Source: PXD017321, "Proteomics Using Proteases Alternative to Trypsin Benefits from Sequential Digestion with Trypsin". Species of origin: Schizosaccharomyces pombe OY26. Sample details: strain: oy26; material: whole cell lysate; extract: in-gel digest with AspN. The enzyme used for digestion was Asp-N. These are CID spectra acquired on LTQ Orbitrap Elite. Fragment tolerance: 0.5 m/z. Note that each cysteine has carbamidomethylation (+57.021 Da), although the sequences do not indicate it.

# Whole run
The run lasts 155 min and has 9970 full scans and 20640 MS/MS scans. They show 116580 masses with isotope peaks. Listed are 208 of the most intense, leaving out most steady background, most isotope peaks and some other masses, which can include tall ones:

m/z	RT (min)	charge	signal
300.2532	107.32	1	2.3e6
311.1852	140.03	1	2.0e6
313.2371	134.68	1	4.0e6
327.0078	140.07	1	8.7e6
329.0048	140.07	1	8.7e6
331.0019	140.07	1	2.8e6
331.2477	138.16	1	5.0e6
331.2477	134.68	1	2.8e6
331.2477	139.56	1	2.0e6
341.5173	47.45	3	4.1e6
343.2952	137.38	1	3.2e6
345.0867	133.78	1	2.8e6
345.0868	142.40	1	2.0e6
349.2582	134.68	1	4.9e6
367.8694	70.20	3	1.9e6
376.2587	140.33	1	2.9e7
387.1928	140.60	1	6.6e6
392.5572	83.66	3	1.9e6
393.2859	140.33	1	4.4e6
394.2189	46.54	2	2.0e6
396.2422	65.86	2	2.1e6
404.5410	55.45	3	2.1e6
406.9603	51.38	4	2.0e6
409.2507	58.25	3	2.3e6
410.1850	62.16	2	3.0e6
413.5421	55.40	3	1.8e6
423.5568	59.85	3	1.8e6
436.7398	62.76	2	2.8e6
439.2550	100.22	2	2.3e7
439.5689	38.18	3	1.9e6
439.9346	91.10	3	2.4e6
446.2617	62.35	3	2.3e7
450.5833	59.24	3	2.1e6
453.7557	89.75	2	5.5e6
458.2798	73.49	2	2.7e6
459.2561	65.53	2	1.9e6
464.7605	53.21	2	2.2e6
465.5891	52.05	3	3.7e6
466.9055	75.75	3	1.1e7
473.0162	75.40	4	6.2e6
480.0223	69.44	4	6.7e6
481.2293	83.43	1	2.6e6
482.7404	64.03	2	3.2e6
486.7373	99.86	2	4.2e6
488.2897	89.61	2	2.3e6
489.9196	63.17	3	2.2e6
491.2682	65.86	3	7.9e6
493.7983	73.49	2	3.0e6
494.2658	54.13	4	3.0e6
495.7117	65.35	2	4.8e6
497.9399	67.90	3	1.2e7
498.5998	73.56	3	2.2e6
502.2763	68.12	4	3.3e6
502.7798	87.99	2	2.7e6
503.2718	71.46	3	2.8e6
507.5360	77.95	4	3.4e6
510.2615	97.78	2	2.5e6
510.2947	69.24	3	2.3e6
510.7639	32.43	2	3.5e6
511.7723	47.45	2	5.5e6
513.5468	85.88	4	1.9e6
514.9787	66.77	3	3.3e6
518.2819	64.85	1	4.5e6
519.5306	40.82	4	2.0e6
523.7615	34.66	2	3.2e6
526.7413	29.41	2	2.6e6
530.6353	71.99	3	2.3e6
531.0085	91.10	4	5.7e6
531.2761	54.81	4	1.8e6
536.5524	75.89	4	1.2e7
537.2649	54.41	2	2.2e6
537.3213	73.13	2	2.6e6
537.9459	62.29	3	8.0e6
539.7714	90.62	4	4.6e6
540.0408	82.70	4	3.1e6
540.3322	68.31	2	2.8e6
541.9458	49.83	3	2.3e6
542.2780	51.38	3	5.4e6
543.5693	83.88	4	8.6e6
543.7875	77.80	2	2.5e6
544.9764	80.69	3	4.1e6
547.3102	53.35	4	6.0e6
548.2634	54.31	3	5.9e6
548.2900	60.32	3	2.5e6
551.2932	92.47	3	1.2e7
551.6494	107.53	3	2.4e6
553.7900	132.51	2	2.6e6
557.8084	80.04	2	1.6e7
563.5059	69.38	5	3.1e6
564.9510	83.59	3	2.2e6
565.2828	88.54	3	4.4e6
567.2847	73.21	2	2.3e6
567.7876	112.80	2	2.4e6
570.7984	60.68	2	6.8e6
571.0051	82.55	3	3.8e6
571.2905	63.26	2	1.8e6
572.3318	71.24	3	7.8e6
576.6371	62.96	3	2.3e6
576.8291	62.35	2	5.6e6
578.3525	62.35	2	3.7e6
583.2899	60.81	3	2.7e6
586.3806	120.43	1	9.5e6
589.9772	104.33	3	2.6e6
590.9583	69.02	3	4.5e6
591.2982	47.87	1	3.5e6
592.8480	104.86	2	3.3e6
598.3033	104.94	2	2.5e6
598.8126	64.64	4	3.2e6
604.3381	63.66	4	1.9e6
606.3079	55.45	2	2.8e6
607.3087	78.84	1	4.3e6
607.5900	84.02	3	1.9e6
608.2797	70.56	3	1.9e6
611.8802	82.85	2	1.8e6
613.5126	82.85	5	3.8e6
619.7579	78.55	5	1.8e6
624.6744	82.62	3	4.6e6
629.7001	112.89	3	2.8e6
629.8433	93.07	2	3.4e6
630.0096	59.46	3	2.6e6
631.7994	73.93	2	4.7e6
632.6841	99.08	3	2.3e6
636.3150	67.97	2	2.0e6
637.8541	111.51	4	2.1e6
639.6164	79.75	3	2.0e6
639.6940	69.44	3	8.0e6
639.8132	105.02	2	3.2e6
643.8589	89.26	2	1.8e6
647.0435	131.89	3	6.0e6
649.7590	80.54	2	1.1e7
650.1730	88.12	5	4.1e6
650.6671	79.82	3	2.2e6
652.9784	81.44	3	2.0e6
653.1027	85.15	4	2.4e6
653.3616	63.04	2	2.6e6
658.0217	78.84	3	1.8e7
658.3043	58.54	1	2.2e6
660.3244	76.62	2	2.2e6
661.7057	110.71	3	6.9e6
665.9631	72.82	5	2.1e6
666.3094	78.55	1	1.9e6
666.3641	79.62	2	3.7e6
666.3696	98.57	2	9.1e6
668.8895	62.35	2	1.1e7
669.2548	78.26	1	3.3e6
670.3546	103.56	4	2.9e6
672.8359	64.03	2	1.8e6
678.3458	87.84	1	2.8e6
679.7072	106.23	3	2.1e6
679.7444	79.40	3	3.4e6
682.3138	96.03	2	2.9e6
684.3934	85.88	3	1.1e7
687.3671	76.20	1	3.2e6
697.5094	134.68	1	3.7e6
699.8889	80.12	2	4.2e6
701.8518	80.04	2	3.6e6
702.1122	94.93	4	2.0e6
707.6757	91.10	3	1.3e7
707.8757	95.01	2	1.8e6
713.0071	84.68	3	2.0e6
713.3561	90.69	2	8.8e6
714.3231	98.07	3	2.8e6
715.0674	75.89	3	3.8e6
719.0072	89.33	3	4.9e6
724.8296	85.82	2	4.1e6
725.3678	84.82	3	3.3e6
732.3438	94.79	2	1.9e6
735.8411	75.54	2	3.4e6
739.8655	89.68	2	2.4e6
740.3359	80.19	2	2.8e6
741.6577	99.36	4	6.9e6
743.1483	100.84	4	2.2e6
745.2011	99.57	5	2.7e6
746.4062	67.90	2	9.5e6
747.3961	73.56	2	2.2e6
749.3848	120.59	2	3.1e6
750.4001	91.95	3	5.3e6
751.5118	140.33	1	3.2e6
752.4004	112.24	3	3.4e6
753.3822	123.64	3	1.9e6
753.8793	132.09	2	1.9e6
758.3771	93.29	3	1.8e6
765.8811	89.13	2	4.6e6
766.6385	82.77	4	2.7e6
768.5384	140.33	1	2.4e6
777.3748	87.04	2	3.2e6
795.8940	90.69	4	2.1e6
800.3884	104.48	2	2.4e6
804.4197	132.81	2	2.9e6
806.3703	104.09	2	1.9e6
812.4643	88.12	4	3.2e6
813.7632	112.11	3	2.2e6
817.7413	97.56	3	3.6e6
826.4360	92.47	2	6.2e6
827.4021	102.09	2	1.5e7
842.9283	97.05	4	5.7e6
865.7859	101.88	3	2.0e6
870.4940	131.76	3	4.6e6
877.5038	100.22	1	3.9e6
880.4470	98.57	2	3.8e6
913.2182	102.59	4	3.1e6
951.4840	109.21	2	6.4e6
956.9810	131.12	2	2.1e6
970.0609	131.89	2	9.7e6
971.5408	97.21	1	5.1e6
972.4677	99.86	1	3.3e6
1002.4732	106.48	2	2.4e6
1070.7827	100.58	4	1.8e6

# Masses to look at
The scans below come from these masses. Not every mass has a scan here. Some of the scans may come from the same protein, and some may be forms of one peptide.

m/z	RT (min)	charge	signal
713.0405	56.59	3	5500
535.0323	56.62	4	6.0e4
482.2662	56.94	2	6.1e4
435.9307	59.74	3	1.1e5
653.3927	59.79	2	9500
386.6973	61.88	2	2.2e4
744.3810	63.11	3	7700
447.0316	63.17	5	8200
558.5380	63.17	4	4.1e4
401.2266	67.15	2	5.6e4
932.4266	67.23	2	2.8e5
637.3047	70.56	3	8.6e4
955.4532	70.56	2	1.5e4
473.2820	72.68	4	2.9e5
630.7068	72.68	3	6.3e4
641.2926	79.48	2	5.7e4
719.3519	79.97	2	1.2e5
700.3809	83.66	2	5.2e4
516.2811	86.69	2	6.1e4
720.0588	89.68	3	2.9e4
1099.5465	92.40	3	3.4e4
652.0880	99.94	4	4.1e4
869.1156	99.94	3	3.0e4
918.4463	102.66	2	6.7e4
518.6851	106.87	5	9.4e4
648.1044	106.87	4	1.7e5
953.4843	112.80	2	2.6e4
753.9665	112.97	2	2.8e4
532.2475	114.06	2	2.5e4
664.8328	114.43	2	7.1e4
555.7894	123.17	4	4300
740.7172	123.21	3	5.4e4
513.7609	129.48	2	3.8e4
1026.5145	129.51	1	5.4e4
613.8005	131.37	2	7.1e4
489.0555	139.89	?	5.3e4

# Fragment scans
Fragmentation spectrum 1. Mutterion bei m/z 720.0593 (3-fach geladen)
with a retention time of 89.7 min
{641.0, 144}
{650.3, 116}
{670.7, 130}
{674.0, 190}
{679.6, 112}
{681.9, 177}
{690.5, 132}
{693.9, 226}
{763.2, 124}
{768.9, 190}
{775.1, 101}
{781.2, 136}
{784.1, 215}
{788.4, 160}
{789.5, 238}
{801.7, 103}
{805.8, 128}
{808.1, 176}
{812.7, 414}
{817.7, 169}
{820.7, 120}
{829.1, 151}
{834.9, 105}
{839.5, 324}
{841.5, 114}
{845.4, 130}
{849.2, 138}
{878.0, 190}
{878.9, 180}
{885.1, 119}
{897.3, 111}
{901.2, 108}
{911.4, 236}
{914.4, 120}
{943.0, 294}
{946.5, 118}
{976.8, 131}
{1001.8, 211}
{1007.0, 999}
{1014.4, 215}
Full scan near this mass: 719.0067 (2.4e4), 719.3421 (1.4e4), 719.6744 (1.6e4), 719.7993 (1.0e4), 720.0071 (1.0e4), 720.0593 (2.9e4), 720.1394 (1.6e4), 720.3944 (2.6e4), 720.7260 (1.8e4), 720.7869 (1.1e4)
Best candidate: unknown

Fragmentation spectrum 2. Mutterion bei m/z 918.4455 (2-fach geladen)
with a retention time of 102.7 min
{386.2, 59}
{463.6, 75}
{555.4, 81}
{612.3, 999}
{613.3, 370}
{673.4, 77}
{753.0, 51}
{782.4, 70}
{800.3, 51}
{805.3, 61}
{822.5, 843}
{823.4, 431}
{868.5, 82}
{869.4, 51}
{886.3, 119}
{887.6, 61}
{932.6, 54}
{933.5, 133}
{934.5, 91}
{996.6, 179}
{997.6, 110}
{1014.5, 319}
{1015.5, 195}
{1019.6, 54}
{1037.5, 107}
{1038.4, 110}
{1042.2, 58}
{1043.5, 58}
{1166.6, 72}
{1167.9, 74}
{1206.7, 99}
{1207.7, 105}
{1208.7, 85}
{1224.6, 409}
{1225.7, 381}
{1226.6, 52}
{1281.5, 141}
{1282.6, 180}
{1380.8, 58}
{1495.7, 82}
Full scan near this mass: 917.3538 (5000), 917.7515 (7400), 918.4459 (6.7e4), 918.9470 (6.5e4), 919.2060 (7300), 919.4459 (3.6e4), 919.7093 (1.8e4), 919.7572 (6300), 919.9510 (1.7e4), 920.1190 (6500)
Best candidate: DLINVDESQPIPEVHM, almost certain, 99%
From: Sterol-4-alpha-carboxylate 3-dehydrogenase erg26, decarboxylating (erg26, O43050)
Matched peaks: 386.2 [y3] | 612.3 [y5] | 822.5 [y7] | 1037.5 [y9] | 1166.6 [y10] | 1281.5 [y11] | 1380.8 [y12] | 555.4 [b5] | 886.3 [b8] | 1014.5 [b9] | 1224.6 [b11] | 933.5 [y8-17] | 1019.6 [y9-18] | 782.4 [b7-17] | 868.5 [b8-18] | 996.6 [b9-18] | 1206.7 [b11-18] | 1207.7 [b11-17] | 613.3 [y5 isotope] | 823.4 [y7 isotope] | 934.5 [y8-17 isotope] | 997.6 [b9-18 isotope] | 1015.5 [b9 isotope] | 1208.7 [b11-17 isotope] | 1225.7 [b11 isotope]

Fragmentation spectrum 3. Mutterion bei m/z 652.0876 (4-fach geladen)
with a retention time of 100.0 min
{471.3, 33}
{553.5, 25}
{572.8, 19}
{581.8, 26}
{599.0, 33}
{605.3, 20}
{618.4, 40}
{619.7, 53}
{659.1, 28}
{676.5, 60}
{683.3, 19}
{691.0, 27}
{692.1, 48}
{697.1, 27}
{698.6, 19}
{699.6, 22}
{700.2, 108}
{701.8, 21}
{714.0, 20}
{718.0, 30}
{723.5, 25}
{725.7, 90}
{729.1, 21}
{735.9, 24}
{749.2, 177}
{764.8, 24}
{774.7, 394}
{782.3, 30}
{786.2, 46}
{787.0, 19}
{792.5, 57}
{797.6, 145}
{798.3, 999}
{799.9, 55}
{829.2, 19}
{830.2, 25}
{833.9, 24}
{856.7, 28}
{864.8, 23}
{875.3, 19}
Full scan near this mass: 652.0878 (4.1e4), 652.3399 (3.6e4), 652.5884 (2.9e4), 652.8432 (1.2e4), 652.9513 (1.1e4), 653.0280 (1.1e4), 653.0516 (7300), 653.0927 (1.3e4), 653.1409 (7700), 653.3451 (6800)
Best candidate: DVFFAGIKEESLPAFENLSIHKN, highly likely, 90%
From: Cytosolic neutral trehalase (ntp1, O42893)
Matched peaks: 799.9 [y14^2+] | 749.2 [y20^3+]

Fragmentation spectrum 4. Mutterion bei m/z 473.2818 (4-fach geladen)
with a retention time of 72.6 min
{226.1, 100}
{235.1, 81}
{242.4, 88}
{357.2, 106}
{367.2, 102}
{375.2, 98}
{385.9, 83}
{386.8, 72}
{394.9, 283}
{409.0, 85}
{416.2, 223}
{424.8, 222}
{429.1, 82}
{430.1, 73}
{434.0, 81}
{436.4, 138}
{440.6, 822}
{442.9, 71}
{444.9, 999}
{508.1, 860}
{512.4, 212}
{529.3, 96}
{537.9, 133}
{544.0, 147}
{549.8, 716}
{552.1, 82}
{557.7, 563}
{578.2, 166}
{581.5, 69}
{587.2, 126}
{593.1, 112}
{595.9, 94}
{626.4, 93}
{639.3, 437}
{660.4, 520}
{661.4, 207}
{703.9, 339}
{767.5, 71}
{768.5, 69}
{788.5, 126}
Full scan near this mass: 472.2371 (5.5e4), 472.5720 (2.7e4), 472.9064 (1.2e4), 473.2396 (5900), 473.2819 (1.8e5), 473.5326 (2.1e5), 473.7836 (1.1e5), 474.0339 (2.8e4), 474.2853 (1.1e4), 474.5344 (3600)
Best candidate: DKIKEYVLLKGDRSLL, almost certain, 99%
From: Histidine--tRNA ligase, mitochondrial (hts1, O43011)
Matched peaks: 660.4 [y6] | 788.5 [y7] | 394.9 [y7^2+] | 508.1 [y9^2+] | 557.7 [y10^2+] | 639.3 [y11^2+] | 767.5 [y13^2+] | 549.8 [y14^3+] | 357.2 [b3] | 552.1 [b9^2+] | 226.1 [b2-18] | 661.4 [y6 isotope]

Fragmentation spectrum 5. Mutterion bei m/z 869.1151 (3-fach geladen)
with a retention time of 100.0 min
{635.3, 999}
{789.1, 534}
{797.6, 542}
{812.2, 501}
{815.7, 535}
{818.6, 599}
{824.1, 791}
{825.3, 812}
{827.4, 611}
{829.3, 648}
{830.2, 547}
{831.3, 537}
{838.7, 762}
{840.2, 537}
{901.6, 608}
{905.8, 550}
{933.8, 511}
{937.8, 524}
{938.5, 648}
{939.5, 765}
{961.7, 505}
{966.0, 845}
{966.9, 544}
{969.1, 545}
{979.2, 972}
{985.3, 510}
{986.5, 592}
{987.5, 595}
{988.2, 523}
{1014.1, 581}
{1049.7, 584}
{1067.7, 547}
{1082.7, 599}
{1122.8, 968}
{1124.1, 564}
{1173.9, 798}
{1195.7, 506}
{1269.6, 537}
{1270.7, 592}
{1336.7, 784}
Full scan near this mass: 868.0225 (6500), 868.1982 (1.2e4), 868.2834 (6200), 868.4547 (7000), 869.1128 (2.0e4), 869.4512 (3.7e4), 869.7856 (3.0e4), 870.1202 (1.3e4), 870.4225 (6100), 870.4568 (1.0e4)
Best candidate: DVFFAGIKEESLPAFENLSIHKN, about even, 60%; else anything else, about even, 40%
From: Cytosolic neutral trehalase (ntp1, O42893), if the peptide is right
Matched peaks: 1269.6 [y11] | 635.3 [y11^2+] | 985.3 [y17^2+] | 1122.8 [y20^2+] | 1336.7 [b12] | 825.3 [y7 or b22^3+]

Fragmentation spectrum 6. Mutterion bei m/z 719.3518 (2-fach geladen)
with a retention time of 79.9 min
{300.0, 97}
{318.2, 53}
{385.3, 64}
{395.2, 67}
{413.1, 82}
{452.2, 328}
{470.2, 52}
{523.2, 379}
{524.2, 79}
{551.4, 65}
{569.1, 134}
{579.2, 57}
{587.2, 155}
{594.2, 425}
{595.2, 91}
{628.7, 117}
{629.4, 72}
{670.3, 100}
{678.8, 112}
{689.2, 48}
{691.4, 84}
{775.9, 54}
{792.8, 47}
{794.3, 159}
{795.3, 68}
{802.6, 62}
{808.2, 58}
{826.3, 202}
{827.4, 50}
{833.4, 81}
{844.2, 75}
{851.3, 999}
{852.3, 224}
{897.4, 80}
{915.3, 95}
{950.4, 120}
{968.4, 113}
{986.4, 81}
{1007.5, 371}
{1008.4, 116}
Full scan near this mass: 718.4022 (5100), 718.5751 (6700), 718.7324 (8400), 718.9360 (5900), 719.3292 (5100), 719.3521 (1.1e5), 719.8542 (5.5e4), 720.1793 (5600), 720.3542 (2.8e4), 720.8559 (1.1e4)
Best candidate: DDSIGVGSIAAGGRY, almost certain, 99%
From: Histidine--tRNA ligase, mitochondrial (hts1, O43011)
Matched peaks: 395.2 [y3] | 452.2 [y4] | 523.2 [y5] | 594.2 [y6] | 794.3 [y8] | 851.3 [y9] | 950.4 [y10] | 1007.5 [y11] | 318.2 [b3] | 587.2 [b6] | 844.2 [b9] | 915.3 [b10] | 986.4 [b11] | 833.4 [y9-18] | 300.0 [b3-18] | 413.1 [b4-18] | 470.2 [b5-18] | 569.1 [b6-18] | 826.3 [b9-18] | 897.4 [b10-18] | 968.4 [b11-18] | 524.2 [y5 isotope] | 595.2 [y6 isotope] | 795.3 [y8 isotope] | 827.4 [b9-18 isotope] | 852.3 [y9 isotope] | 1008.4 [y11 isotope]

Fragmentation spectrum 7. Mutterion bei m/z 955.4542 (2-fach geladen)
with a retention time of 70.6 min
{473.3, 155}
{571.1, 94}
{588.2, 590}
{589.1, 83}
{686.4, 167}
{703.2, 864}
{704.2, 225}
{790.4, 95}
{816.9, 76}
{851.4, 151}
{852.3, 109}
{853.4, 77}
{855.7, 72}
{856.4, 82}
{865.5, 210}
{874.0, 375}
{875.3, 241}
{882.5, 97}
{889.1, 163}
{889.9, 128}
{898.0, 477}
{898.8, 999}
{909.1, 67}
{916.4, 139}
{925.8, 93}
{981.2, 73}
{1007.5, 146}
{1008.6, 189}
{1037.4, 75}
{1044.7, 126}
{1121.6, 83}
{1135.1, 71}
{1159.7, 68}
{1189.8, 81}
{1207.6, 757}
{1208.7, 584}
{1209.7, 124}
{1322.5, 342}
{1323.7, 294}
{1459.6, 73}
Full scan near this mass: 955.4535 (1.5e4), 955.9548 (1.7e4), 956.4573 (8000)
Against scan 6, the neutral mass is about 472.20 Da heavier. Recurring here: that scan's y9 and y11. Moved by the same mass: scan 6's b3 to 790.4 (b7 here).
Best candidate: DRSNDDSIGVGSIAAGGRY, highly likely, 90%
From: Histidine--tRNA ligase, mitochondrial (hts1, O43011)
Matched peaks: 851.4 [y9] | 1007.5 [y11] | 1207.6 [y13] | 1322.5 [y14] | 898.0 [y18^2+] | 473.3 [b4] | 588.2 [b5] | 703.2 [b6] | 790.4 [b7] | 889.1 [y18-18^2+] | 571.1 [b5-17] | 589.1 [b5 isotope] | 704.2 [b6 isotope] | 1208.7 [y13 isotope] | 1323.7 [y14 isotope]

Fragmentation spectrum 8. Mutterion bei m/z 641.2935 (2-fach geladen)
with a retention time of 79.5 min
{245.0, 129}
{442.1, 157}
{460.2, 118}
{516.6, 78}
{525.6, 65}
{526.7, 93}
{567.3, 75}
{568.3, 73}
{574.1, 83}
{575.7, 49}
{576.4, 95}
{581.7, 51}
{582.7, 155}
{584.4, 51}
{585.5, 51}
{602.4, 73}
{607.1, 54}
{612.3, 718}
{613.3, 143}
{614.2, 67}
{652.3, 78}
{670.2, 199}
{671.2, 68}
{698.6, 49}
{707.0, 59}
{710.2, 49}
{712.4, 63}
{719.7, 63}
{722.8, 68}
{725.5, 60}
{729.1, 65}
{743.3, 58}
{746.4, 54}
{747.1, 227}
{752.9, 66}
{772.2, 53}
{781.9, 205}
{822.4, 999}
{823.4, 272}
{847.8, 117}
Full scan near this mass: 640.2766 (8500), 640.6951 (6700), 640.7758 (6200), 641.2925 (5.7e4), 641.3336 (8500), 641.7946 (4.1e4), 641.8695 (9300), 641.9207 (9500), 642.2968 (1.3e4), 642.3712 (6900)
Relative to scan 2, the neutral mass is about 554.30 Da lighter. Recurring here: scan 2's y5 and y7. Shifted by that mass: that scan's b9 to 460.2 (b4 here), b11 to 670.2 (b6 here).
Best candidate: DESQPIPEVHM, highly likely, 90%
From: Sterol-4-alpha-carboxylate 3-dehydrogenase erg26, decarboxylating (erg26, O43050)
Matched peaks: 612.3 [y5] | 822.4 [y7] | 245.0 [b2] | 460.2 [b4] | 670.2 [b6] | 442.1 [b4-18] | 652.3 [b6-18] | 613.3 [y5 isotope] | 671.2 [b6 isotope] | 823.4 [y7 isotope]

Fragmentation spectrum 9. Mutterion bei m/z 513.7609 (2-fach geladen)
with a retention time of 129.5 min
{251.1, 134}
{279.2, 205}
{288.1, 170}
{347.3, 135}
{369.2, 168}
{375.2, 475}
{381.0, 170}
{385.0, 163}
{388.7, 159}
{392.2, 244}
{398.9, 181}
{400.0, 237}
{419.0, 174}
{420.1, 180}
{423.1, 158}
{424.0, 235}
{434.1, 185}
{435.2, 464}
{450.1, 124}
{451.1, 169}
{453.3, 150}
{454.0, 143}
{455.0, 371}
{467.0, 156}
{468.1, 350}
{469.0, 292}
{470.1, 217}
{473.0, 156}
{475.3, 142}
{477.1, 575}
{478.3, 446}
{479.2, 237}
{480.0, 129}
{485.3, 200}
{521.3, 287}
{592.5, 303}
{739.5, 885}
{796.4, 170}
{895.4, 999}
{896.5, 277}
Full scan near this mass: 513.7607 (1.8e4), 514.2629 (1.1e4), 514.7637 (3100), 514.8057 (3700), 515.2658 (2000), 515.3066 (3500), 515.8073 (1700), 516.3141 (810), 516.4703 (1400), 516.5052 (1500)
Best candidate: DYLEAFGVL, almost certain, 99%
From: Histidine--tRNA ligase, mitochondrial (hts1, O43011)
Matched peaks: 288.1 [y3] | 435.2 [y4] | 279.2 [b2] | 392.2 [b3] | 521.3 [b4] | 592.5 [b5] | 739.5 [b6] | 796.4 [b7] | 895.4 [b8] | 251.1 [a2] | 896.5 [b8 isotope]

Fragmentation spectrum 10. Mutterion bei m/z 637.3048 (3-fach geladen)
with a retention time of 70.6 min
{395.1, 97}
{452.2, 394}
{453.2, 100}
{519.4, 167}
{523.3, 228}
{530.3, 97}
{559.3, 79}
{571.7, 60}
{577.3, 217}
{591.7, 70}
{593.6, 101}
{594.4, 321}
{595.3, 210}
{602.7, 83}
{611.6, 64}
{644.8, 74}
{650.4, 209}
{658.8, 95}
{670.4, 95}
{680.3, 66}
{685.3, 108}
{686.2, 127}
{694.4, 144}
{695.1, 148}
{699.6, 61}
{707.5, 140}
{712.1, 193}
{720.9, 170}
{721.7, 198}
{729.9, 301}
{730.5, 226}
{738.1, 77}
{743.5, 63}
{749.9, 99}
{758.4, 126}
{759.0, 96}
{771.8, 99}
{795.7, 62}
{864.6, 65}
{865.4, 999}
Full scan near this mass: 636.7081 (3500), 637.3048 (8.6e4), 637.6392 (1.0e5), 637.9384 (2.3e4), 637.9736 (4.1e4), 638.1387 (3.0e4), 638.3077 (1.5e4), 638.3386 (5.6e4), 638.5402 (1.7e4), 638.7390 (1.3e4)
Relative to scan 6, the neutral mass is about 472.20 Da heavier. Shared peaks include scan 6's y3, y4, y5 and y6.
Best candidate: DRSNDDSIGVGSIAAGGRY, highly likely, 90%
From: Histidine--tRNA ligase, mitochondrial (hts1, O43011)
Matched peaks: 395.1 [y3] | 452.2 [y4] | 523.3 [y5] | 594.4 [y6] | 707.5 [y7] | 530.3 [b10^2+] | 602.7 [b12^2+] | 658.8 [b13^2+] | 694.4 [b14^2+] | 729.9 [b15^2+] | 758.4 [b16^2+] | 865.4 [b18^2+] | 720.9 [b15-18^2+] | 577.3 [y6-17 or b18^3+] | 685.3 [b6-18 or b14-18^2+] | 453.2 [y4 isotope]

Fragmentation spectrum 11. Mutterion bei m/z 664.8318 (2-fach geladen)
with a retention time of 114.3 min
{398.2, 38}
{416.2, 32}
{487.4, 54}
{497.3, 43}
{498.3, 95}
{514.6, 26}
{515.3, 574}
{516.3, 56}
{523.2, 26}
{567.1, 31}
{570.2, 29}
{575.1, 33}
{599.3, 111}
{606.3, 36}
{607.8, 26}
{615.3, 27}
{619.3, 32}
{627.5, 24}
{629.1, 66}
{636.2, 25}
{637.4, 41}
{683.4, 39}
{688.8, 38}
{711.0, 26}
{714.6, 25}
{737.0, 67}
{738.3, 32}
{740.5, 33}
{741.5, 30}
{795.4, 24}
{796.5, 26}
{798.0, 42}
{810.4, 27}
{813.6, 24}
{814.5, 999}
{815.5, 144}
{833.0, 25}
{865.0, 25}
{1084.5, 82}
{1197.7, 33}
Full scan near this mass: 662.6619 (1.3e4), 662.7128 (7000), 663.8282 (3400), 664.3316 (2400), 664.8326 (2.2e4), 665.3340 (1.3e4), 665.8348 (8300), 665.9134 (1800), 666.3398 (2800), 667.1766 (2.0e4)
Best candidate: DVSNVPEDDLLI, highly likely, 90%
From: Coatomer subunit beta (sec26, Q9UUF7)
Matched peaks: 814.5 [y7] | 416.2 [b4] | 515.3 [b5] | 1084.5 [b10] | 1197.7 [b11] | 796.5 [y7-18] | 398.2 [b4-18] | 497.3 [b5-18] | 498.3 [b5-17] | 516.3 [b5 isotope] | 815.5 [y7 isotope]

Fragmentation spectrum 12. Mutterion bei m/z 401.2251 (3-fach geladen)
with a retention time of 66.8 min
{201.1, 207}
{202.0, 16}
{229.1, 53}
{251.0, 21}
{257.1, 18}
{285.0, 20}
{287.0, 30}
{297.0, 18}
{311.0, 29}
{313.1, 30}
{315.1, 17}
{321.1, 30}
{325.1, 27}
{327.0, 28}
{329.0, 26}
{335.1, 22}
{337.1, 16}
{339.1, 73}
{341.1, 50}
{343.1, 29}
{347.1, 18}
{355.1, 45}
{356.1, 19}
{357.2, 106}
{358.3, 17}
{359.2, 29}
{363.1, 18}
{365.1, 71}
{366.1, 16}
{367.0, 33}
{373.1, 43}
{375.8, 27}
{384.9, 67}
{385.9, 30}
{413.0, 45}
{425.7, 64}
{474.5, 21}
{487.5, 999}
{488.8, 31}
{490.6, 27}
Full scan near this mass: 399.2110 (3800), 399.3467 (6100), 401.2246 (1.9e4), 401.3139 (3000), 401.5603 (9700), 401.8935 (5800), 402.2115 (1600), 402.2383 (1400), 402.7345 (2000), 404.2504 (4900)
Best candidate: DIMEPKLTVR, about even, 50%; else anything else, about even, 50%
From: Suppressor protein of bem1/bed5 double mutants (vps4, Q09803), if the peptide is right
Matched peaks: 487.5 [y8^2+] | 229.1 [b2] | 201.1 [a2] | 357.2 [y6^2+ or y3-18]

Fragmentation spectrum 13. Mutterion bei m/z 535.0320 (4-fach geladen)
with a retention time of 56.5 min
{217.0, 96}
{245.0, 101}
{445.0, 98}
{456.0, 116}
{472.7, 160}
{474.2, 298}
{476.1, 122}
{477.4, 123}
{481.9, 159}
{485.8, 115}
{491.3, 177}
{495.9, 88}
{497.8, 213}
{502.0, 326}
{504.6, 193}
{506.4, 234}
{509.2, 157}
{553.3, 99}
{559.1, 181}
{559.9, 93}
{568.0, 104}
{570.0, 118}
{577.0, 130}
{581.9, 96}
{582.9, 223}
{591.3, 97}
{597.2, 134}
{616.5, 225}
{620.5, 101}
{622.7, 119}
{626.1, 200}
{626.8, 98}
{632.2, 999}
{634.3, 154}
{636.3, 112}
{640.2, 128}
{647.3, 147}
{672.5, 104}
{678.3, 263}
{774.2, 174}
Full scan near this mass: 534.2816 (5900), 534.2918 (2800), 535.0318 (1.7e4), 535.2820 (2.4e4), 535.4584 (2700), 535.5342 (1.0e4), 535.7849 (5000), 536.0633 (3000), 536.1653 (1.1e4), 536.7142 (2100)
Best candidate: DEFAKGSVRIKQMGLKENS, almost certain, 99%
From: Histidine--tRNA ligase, mitochondrial (hts1, O43011)
Matched peaks: 477.4 [y4] | 647.3 [y6] | 245.0 [b2] | 591.3 [b5] | 495.9 [b9^2+] | 616.5 [b11^2+] | 774.2 [y14^2+ or b14^2+]

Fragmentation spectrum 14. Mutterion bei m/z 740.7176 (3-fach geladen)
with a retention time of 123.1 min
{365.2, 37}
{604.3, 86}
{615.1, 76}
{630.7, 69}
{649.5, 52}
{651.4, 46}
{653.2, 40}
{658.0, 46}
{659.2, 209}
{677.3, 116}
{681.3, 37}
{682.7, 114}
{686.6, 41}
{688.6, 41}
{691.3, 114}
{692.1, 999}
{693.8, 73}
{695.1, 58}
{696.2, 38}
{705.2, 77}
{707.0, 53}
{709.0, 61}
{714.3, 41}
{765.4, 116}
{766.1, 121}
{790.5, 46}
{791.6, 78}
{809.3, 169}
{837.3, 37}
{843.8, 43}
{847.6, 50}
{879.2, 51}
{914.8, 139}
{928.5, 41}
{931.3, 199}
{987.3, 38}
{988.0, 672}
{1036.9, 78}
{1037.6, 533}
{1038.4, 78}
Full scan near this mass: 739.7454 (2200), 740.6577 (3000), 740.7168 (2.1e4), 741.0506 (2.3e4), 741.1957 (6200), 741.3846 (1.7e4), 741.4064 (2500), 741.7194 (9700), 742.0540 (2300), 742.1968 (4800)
Best candidate: DVCEKAISIIMGLVSSRNVE, highly likely, 90%
From: Coatomer subunit beta (sec26, Q9UUF7)
Matched peaks: 604.3 [y5] | 691.3 [y6] | 790.5 [y7] | 765.4 [b14^2+] | 809.3 [b15^2+] | 692.1 [b19^3+] | 914.8 [y17-18^2+]

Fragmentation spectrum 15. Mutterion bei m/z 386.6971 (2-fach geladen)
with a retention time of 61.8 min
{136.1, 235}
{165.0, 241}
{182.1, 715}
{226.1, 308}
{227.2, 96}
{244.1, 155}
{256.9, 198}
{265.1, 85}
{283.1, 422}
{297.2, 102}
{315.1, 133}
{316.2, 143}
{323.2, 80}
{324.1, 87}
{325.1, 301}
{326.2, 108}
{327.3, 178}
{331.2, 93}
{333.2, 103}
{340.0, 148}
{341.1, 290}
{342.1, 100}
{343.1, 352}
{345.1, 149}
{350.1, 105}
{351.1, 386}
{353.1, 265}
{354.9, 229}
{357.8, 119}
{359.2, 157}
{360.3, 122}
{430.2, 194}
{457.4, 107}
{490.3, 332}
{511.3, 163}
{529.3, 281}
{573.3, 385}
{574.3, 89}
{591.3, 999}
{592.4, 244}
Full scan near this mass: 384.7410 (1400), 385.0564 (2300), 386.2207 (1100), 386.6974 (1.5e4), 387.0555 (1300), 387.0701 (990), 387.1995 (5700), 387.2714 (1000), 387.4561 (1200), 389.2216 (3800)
Best candidate: unidentified

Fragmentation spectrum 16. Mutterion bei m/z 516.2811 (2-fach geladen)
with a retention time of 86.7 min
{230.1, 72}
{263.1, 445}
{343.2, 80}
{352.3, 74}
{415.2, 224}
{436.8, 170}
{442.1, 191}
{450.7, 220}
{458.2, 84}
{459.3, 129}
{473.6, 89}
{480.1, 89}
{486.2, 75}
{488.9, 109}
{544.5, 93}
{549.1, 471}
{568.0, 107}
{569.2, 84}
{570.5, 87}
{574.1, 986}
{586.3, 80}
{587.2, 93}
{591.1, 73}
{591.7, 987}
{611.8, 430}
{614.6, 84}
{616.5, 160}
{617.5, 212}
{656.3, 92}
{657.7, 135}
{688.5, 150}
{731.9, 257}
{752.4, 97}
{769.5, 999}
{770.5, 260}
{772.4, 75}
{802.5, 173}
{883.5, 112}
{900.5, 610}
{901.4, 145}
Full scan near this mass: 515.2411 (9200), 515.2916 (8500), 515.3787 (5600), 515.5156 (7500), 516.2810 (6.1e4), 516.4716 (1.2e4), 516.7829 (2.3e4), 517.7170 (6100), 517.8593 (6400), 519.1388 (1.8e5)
Best candidate: DNNAKLIML, almost certain, 99%
From: Coatomer subunit beta (sec26, Q9UUF7)
Matched peaks: 263.1 [y2] | 617.5 [y5] | 688.5 [y6] | 802.5 [y7] | 230.1 [b2] | 415.2 [b4] | 656.3 [b6] | 769.5 [b7] | 900.5 [b8] | 752.4 [b7-17] | 883.5 [b8-17] | 770.5 [b7 isotope] | 901.4 [b8 isotope]

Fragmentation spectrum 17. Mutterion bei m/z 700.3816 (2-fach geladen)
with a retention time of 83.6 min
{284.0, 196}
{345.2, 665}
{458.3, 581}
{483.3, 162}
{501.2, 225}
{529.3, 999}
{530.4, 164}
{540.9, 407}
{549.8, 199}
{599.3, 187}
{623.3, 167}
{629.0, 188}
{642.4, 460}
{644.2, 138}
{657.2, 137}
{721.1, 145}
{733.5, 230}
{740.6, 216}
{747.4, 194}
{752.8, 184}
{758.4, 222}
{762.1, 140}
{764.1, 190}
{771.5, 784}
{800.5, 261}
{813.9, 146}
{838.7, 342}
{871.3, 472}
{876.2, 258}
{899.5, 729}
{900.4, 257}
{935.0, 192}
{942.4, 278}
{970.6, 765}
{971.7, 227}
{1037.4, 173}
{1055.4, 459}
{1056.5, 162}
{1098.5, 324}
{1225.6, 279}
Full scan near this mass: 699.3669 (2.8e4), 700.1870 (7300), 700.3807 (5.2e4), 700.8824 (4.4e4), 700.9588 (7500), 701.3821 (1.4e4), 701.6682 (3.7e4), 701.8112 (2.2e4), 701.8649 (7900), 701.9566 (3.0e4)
Best candidate: no reliable match

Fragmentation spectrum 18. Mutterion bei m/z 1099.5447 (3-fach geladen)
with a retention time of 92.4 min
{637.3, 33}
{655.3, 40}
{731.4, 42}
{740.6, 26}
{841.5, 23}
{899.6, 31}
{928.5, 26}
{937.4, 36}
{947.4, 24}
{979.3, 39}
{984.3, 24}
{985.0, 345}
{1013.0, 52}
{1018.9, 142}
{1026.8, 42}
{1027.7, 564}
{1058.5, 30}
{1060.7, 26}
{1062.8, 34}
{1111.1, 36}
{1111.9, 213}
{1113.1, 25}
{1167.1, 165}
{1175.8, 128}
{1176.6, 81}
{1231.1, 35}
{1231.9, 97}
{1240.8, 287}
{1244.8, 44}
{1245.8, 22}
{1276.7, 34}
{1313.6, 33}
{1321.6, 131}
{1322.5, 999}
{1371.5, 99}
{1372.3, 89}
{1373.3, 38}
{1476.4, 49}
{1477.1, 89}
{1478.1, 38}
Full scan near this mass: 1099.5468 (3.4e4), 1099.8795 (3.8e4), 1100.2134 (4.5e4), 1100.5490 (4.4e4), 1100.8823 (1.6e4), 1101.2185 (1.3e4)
Best candidate: DETPLVYEEPAPPFSGQSNGKLVTTTVKEY, highly likely, 90%
From: Uncharacterized protein C589.06c (SPAC589.06c, Q9HDZ8)
Matched peaks: 740.6 [y6] | 841.5 [y7] | 1062.8 [y20^2+] | 1111.1 [y21^2+] | 1175.8 [y22^2+] | 1321.6 [y24^2+] | 1476.4 [y27^2+] | 655.3 [b6] | 947.4 [b8] | 1231.9 [y23-17^2+] | 637.3 [b6-18] | 1167.1 [y22-17^2+ or y22-18^2+] | 1371.5 [y25^2+ or b26-18^2+]

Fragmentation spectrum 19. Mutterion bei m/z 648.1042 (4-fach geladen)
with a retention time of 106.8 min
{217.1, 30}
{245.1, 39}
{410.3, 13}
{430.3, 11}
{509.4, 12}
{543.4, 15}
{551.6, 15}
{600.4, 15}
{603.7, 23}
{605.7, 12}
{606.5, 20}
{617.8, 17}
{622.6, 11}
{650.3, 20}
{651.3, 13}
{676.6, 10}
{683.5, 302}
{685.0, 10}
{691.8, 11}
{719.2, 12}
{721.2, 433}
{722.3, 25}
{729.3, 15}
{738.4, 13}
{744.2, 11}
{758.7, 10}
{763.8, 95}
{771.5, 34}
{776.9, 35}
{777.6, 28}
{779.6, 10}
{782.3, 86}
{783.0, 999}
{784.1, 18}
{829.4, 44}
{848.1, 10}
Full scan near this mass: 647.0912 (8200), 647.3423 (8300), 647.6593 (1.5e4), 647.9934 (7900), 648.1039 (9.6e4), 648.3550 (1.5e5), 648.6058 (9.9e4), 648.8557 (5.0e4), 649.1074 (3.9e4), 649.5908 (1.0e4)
Best candidate: DEGQLVPREEMVSVLKKLLKYD, almost certain, 99%
From: Histidine--tRNA ligase, mitochondrial (hts1, O43011)
Matched peaks: 603.7 [y10^2+] | 721.2 [y18^3+] | 763.8 [y19^3+] | 782.3 [y20^3+] | 245.1 [b2] | 217.1 [a2] | 683.5 [b12-18^2+ or y17^3+]

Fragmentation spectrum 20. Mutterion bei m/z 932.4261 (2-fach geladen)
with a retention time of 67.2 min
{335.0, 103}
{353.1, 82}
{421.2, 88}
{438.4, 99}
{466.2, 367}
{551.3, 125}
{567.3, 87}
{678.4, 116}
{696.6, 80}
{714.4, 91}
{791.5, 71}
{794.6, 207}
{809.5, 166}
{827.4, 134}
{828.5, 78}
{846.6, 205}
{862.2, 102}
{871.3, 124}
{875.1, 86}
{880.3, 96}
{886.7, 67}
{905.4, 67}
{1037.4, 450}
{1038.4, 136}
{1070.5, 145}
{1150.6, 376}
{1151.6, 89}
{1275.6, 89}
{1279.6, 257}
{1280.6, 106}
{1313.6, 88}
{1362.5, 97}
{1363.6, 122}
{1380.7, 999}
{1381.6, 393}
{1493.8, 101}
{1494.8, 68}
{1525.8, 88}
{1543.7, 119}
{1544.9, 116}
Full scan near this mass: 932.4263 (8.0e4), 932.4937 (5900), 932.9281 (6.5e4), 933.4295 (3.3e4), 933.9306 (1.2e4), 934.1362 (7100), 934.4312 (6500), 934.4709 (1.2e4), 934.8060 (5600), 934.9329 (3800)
Best candidate: DGPTITELNENETEKSS, almost certain, 99%
From: Uncharacterized protein C589.06c (SPAC589.06c, Q9HDZ8)
Matched peaks: 551.3 [y5] | 794.6 [y7] | 1037.4 [y9] | 1150.6 [y10] | 1279.6 [y11] | 1380.7 [y12] | 1493.8 [y13] | 846.6 [y15^2+] | 875.1 [y16^2+] | 714.4 [b7] | 827.4 [b8] | 1070.5 [b10] | 1313.6 [b12] | 1543.7 [b14] | 905.4 [y8-18] | 1362.5 [y12-18] | 1363.6 [y12-17] | 353.1 [b4-18] | 466.2 [b5-18] | 567.3 [b6-18] | 809.5 [b8-18] | 1525.8 [b14-18] | 828.5 [b8 isotope] | 1038.4 [y9 isotope] | 1151.6 [y10 isotope] | 1280.6 [y11 isotope] | 1381.6 [y12 isotope] | 1494.8 [y13 isotope] | 1544.9 [b14 isotope]

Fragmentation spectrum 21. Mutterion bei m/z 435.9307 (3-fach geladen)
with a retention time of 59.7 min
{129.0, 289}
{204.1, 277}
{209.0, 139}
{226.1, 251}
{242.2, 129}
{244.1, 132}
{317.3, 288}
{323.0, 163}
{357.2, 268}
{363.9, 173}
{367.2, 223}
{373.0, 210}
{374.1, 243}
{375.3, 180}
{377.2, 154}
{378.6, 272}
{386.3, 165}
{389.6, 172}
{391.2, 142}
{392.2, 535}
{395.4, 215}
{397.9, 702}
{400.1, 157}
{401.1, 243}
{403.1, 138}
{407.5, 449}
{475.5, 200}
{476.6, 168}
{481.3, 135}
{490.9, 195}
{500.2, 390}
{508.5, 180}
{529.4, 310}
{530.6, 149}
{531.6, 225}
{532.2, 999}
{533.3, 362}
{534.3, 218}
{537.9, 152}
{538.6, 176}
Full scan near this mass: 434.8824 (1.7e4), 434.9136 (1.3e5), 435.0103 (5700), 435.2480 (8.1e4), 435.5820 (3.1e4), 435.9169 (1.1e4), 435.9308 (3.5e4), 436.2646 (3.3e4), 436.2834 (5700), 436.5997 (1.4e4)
Against scan 4, this peptide measures about 584.33 Da lighter. Recurring here: that scan's b3. Shifted by that mass, divided by the ion's charge: scan 4's y7 to 204.1 (y2 here), y13^2+ to 475.5 (y8^2+ here).
Best candidate: DKIKEYVLLKG, almost certain, 99%
From: Histidine--tRNA ligase, mitochondrial (hts1, O43011)
Matched peaks: 204.1 [y2] | 317.3 [y3] | 529.4 [y5] | 475.5 [y8^2+] | 532.2 [y9^2+] | 397.9 [y10^3+] | 244.1 [b2] | 357.2 [b3] | 226.1 [b2-18]

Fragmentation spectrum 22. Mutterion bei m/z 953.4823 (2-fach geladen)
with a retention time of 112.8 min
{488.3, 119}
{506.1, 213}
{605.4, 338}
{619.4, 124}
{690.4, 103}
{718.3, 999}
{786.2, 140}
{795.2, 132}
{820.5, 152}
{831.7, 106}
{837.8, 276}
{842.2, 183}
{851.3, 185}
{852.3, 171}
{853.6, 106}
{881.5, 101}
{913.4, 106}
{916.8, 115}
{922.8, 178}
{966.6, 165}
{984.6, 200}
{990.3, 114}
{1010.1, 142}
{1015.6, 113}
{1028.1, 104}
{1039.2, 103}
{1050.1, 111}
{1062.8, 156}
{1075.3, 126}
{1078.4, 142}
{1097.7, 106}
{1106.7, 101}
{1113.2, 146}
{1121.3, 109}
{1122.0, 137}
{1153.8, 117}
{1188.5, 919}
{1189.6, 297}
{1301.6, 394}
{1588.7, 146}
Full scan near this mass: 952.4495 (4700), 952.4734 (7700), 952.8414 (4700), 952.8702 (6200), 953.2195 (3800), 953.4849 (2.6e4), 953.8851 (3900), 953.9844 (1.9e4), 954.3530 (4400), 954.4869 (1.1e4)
Best candidate: DDKFVLPNGTIETSAIW, highly likely, 90%
From: Cytosolic neutral trehalase (ntp1, O42893)
Matched peaks: 1188.5 [y11] | 1301.6 [y12] | 506.1 [b4] | 605.4 [b5] | 718.3 [b6] | 1588.7 [b15] | 851.3 [b16^2+] | 488.3 [b4-18] | 690.4 [a6] | 1189.6 [y11 isotope]

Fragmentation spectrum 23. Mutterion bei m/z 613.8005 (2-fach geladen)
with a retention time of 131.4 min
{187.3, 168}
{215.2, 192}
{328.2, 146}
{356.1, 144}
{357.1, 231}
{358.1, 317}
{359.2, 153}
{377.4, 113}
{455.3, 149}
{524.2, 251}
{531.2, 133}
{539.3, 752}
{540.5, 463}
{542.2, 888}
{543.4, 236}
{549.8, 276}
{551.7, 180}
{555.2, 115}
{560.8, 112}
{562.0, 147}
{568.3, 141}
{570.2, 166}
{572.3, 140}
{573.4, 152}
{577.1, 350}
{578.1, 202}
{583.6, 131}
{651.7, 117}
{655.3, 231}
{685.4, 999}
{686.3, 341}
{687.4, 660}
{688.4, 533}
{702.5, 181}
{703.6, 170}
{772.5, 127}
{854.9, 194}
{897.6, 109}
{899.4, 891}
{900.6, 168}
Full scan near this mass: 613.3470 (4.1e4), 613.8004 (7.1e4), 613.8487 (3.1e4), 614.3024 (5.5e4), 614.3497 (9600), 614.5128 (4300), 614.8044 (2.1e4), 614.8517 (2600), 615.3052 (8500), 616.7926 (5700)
Best candidate: DVIPFLSSSDF, almost certain, 99%
From: Coatomer subunit beta (sec26, Q9UUF7)
Matched peaks: 455.3 [y4] | 542.2 [y5] | 655.3 [y6] | 899.4 [y8] | 215.2 [b2] | 328.2 [b3] | 572.3 [b5] | 685.4 [b6] | 772.5 [b7] | 524.2 [y5-18] | 543.4 [y5 isotope] | 686.3 [b6 isotope] | 900.6 [y8 isotope]

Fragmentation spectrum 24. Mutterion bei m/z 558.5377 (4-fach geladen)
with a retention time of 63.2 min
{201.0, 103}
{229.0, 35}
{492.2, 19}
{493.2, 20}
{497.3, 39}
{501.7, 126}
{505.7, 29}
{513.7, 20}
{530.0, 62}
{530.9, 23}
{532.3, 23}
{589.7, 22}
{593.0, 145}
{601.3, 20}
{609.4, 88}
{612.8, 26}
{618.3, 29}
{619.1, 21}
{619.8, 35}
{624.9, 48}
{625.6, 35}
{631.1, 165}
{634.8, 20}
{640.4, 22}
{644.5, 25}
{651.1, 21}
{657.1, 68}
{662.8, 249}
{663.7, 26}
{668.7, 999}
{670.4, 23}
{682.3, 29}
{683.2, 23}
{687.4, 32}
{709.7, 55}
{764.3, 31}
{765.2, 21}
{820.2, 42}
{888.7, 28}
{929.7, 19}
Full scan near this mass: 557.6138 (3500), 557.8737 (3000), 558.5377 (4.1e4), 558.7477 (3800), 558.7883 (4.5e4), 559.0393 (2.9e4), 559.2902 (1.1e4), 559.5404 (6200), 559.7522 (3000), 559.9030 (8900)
Best candidate: DILNHFQKELTKSNGETEK, almost certain, 99%
From: Coatomer subunit beta (sec26, Q9UUF7)
Matched peaks: 764.3 [y7] | 497.3 [y9^2+] | 618.3 [y11^2+] | 682.3 [y12^2+] | 820.2 [y14^2+] | 631.1 [y16^3+] | 668.7 [y17^3+] | 229.0 [b2] | 619.8 [b10^2+] | 670.4 [b11^2+] | 609.4 [y11-18^2+] | 201.0 [a2] | 593.0 [y15^3+ or b5] | 662.8 [y17-17^3+ or y17-18^3+]

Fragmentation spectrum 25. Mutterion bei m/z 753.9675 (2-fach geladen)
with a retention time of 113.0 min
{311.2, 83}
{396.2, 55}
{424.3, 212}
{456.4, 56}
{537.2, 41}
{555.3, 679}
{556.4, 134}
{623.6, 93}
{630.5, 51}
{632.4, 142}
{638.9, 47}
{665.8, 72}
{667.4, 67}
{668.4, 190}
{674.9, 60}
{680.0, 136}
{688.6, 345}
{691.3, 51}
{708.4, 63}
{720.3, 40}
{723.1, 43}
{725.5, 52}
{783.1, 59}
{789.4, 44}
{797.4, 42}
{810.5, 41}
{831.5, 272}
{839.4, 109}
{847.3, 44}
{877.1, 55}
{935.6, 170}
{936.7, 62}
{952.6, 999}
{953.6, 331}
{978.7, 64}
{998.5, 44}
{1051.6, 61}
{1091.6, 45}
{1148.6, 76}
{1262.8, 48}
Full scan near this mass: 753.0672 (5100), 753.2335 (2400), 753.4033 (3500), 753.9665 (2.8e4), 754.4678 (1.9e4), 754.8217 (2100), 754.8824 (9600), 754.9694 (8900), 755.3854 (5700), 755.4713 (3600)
Best candidate: DKIVVLNGIPVNII, almost certain, 99%
From: Coatomer subunit beta (sec26, Q9UUF7)
Matched peaks: 725.5 [y7] | 952.6 [y9] | 1051.6 [y10] | 1148.6 [b11] | 1262.8 [b12] | 688.6 [b13^2+] | 708.4 [y7-17] | 555.3 [y5 or b5] | 668.4 [y6 or b6] | 839.4 [y8 or b8] | 935.6 [b9-17 or y9-17] | 953.6 [y9 isotope]

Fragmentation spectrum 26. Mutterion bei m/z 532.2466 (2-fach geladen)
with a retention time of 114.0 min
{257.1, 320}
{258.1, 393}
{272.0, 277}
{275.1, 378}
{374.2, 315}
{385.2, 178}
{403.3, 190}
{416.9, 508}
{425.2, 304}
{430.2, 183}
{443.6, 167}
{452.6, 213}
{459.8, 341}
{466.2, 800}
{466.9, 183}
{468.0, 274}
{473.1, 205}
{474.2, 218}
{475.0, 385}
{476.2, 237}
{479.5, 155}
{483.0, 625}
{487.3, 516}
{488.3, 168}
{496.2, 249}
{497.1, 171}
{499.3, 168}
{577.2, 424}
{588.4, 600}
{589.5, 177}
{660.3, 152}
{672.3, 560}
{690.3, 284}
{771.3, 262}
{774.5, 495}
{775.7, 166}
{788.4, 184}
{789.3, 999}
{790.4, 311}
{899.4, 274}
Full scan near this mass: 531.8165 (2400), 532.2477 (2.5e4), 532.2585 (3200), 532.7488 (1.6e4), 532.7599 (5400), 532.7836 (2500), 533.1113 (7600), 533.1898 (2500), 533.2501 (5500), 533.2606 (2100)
Best candidate: (+42.01)-SCWTLVQQ, almost certain, 99%
From: Coatomer subunit beta (sec26, Q9UUF7)
Matched peaks: 275.1 [y2] | 374.2 [y3] | 487.3 [y4] | 588.4 [y5] | 774.5 [y6] | 476.2 [b3] | 577.2 [b4] | 690.3 [b5] | 789.3 [b6] | 257.1 [y2-18] | 272.0 [b2-18] | 672.3 [b5-18] | 771.3 [b6-18] | 899.4 [b7-18] | 488.3 [y4 isotope] | 589.5 [y5 isotope] | 775.7 [y6 isotope] | 790.4 [b6 isotope]

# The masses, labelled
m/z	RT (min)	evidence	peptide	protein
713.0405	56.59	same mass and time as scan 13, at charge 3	DEFAKGSVRIKQMGLKENS	hts1
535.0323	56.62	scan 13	DEFAKGSVRIKQMGLKENS	hts1
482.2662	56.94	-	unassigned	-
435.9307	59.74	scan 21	DKIKEYVLLKG	hts1
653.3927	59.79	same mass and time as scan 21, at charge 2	DKIKEYVLLKG	hts1
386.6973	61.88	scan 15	unassigned	-
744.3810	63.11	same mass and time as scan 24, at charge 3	DILNHFQKELTKSNGETEK	sec26
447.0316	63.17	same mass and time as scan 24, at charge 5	DILNHFQKELTKSNGETEK	sec26
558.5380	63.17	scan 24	DILNHFQKELTKSNGETEK	sec26
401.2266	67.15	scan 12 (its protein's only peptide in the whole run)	DIMEPKLTVR (uncertain)	vps4, if the peptide is right (rests on one peptide)
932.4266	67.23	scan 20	DGPTITELNENETEKSS	SPAC589.06c
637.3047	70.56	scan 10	DRSNDDSIGVGSIAAGGRY	hts1
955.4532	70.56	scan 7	DRSNDDSIGVGSIAAGGRY	hts1
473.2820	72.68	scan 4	DKIKEYVLLKGDRSLL	hts1
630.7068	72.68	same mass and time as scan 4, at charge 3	DKIKEYVLLKGDRSLL	hts1
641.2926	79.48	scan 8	DESQPIPEVHM	erg26
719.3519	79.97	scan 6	DDSIGVGSIAAGGRY	hts1
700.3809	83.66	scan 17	unassigned	-
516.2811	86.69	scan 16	DNNAKLIML	sec26
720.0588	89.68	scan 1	unassigned	-
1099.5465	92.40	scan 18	DETPLVYEEPAPPFSGQSNGKLVTTTVKEY	SPAC589.06c
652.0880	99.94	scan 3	DVFFAGIKEESLPAFENLSIHKN	ntp1
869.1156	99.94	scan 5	DVFFAGIKEESLPAFENLSIHKN (uncertain)	ntp1, if the peptide is right
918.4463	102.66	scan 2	DLINVDESQPIPEVHM	erg26
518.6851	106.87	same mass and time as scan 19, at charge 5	DEGQLVPREEMVSVLKKLLKYD	hts1
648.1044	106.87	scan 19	DEGQLVPREEMVSVLKKLLKYD	hts1
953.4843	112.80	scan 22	DDKFVLPNGTIETSAIW	ntp1
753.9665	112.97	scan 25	DKIVVLNGIPVNII	sec26
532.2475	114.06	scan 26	(+42.01)-SCWTLVQQ	sec26
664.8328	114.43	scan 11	DVSNVPEDDLLI	sec26
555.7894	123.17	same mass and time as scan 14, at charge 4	DVCEKAISIIMGLVSSRNVE	sec26
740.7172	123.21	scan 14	DVCEKAISIIMGLVSSRNVE	sec26
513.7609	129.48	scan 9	DYLEAFGVL	hts1
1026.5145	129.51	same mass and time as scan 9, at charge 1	DYLEAFGVL	hts1
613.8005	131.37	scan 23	DVIPFLSSSDF	sec26
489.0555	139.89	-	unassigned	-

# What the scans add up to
- Scans 2 and 8: 2 peptides of Sterol-4-alpha-carboxylate 3-dehydrogenase erg26, decarboxylating (erg26, O43050). These scans cover residues 126-141 of its 340 residues.
- Scans 3 and 22: 2 peptides of Cytosolic neutral trehalase (ntp1, O42893). These scans cover residues 494-510 and 713-735 of its 735 residues. Scan 5 may belong here too.
- Scans 4, 6, 7, 9, 10, 13, 19 and 21: 7 peptides of Histidine--tRNA ligase, mitochondrial (hts1, O43011). These scans cover residues 298-313, 340-348, 395-413 and 523-563 of its 563 residues.
- Scans 11, 14, 16, 23, 24, 25 and 26: 7 peptides of Coatomer subunit beta (sec26, Q9UUF7). These scans cover residues 2-9, 290-298, 318-367, 490-501 and 813-826 of its 940 residues.
- Scans 18 and 20: 2 peptides of Uncharacterized protein C589.06c (SPAC589.06c, Q9HDZ8). These scans cover residues 59-88 and 186-202 of its 202 residues.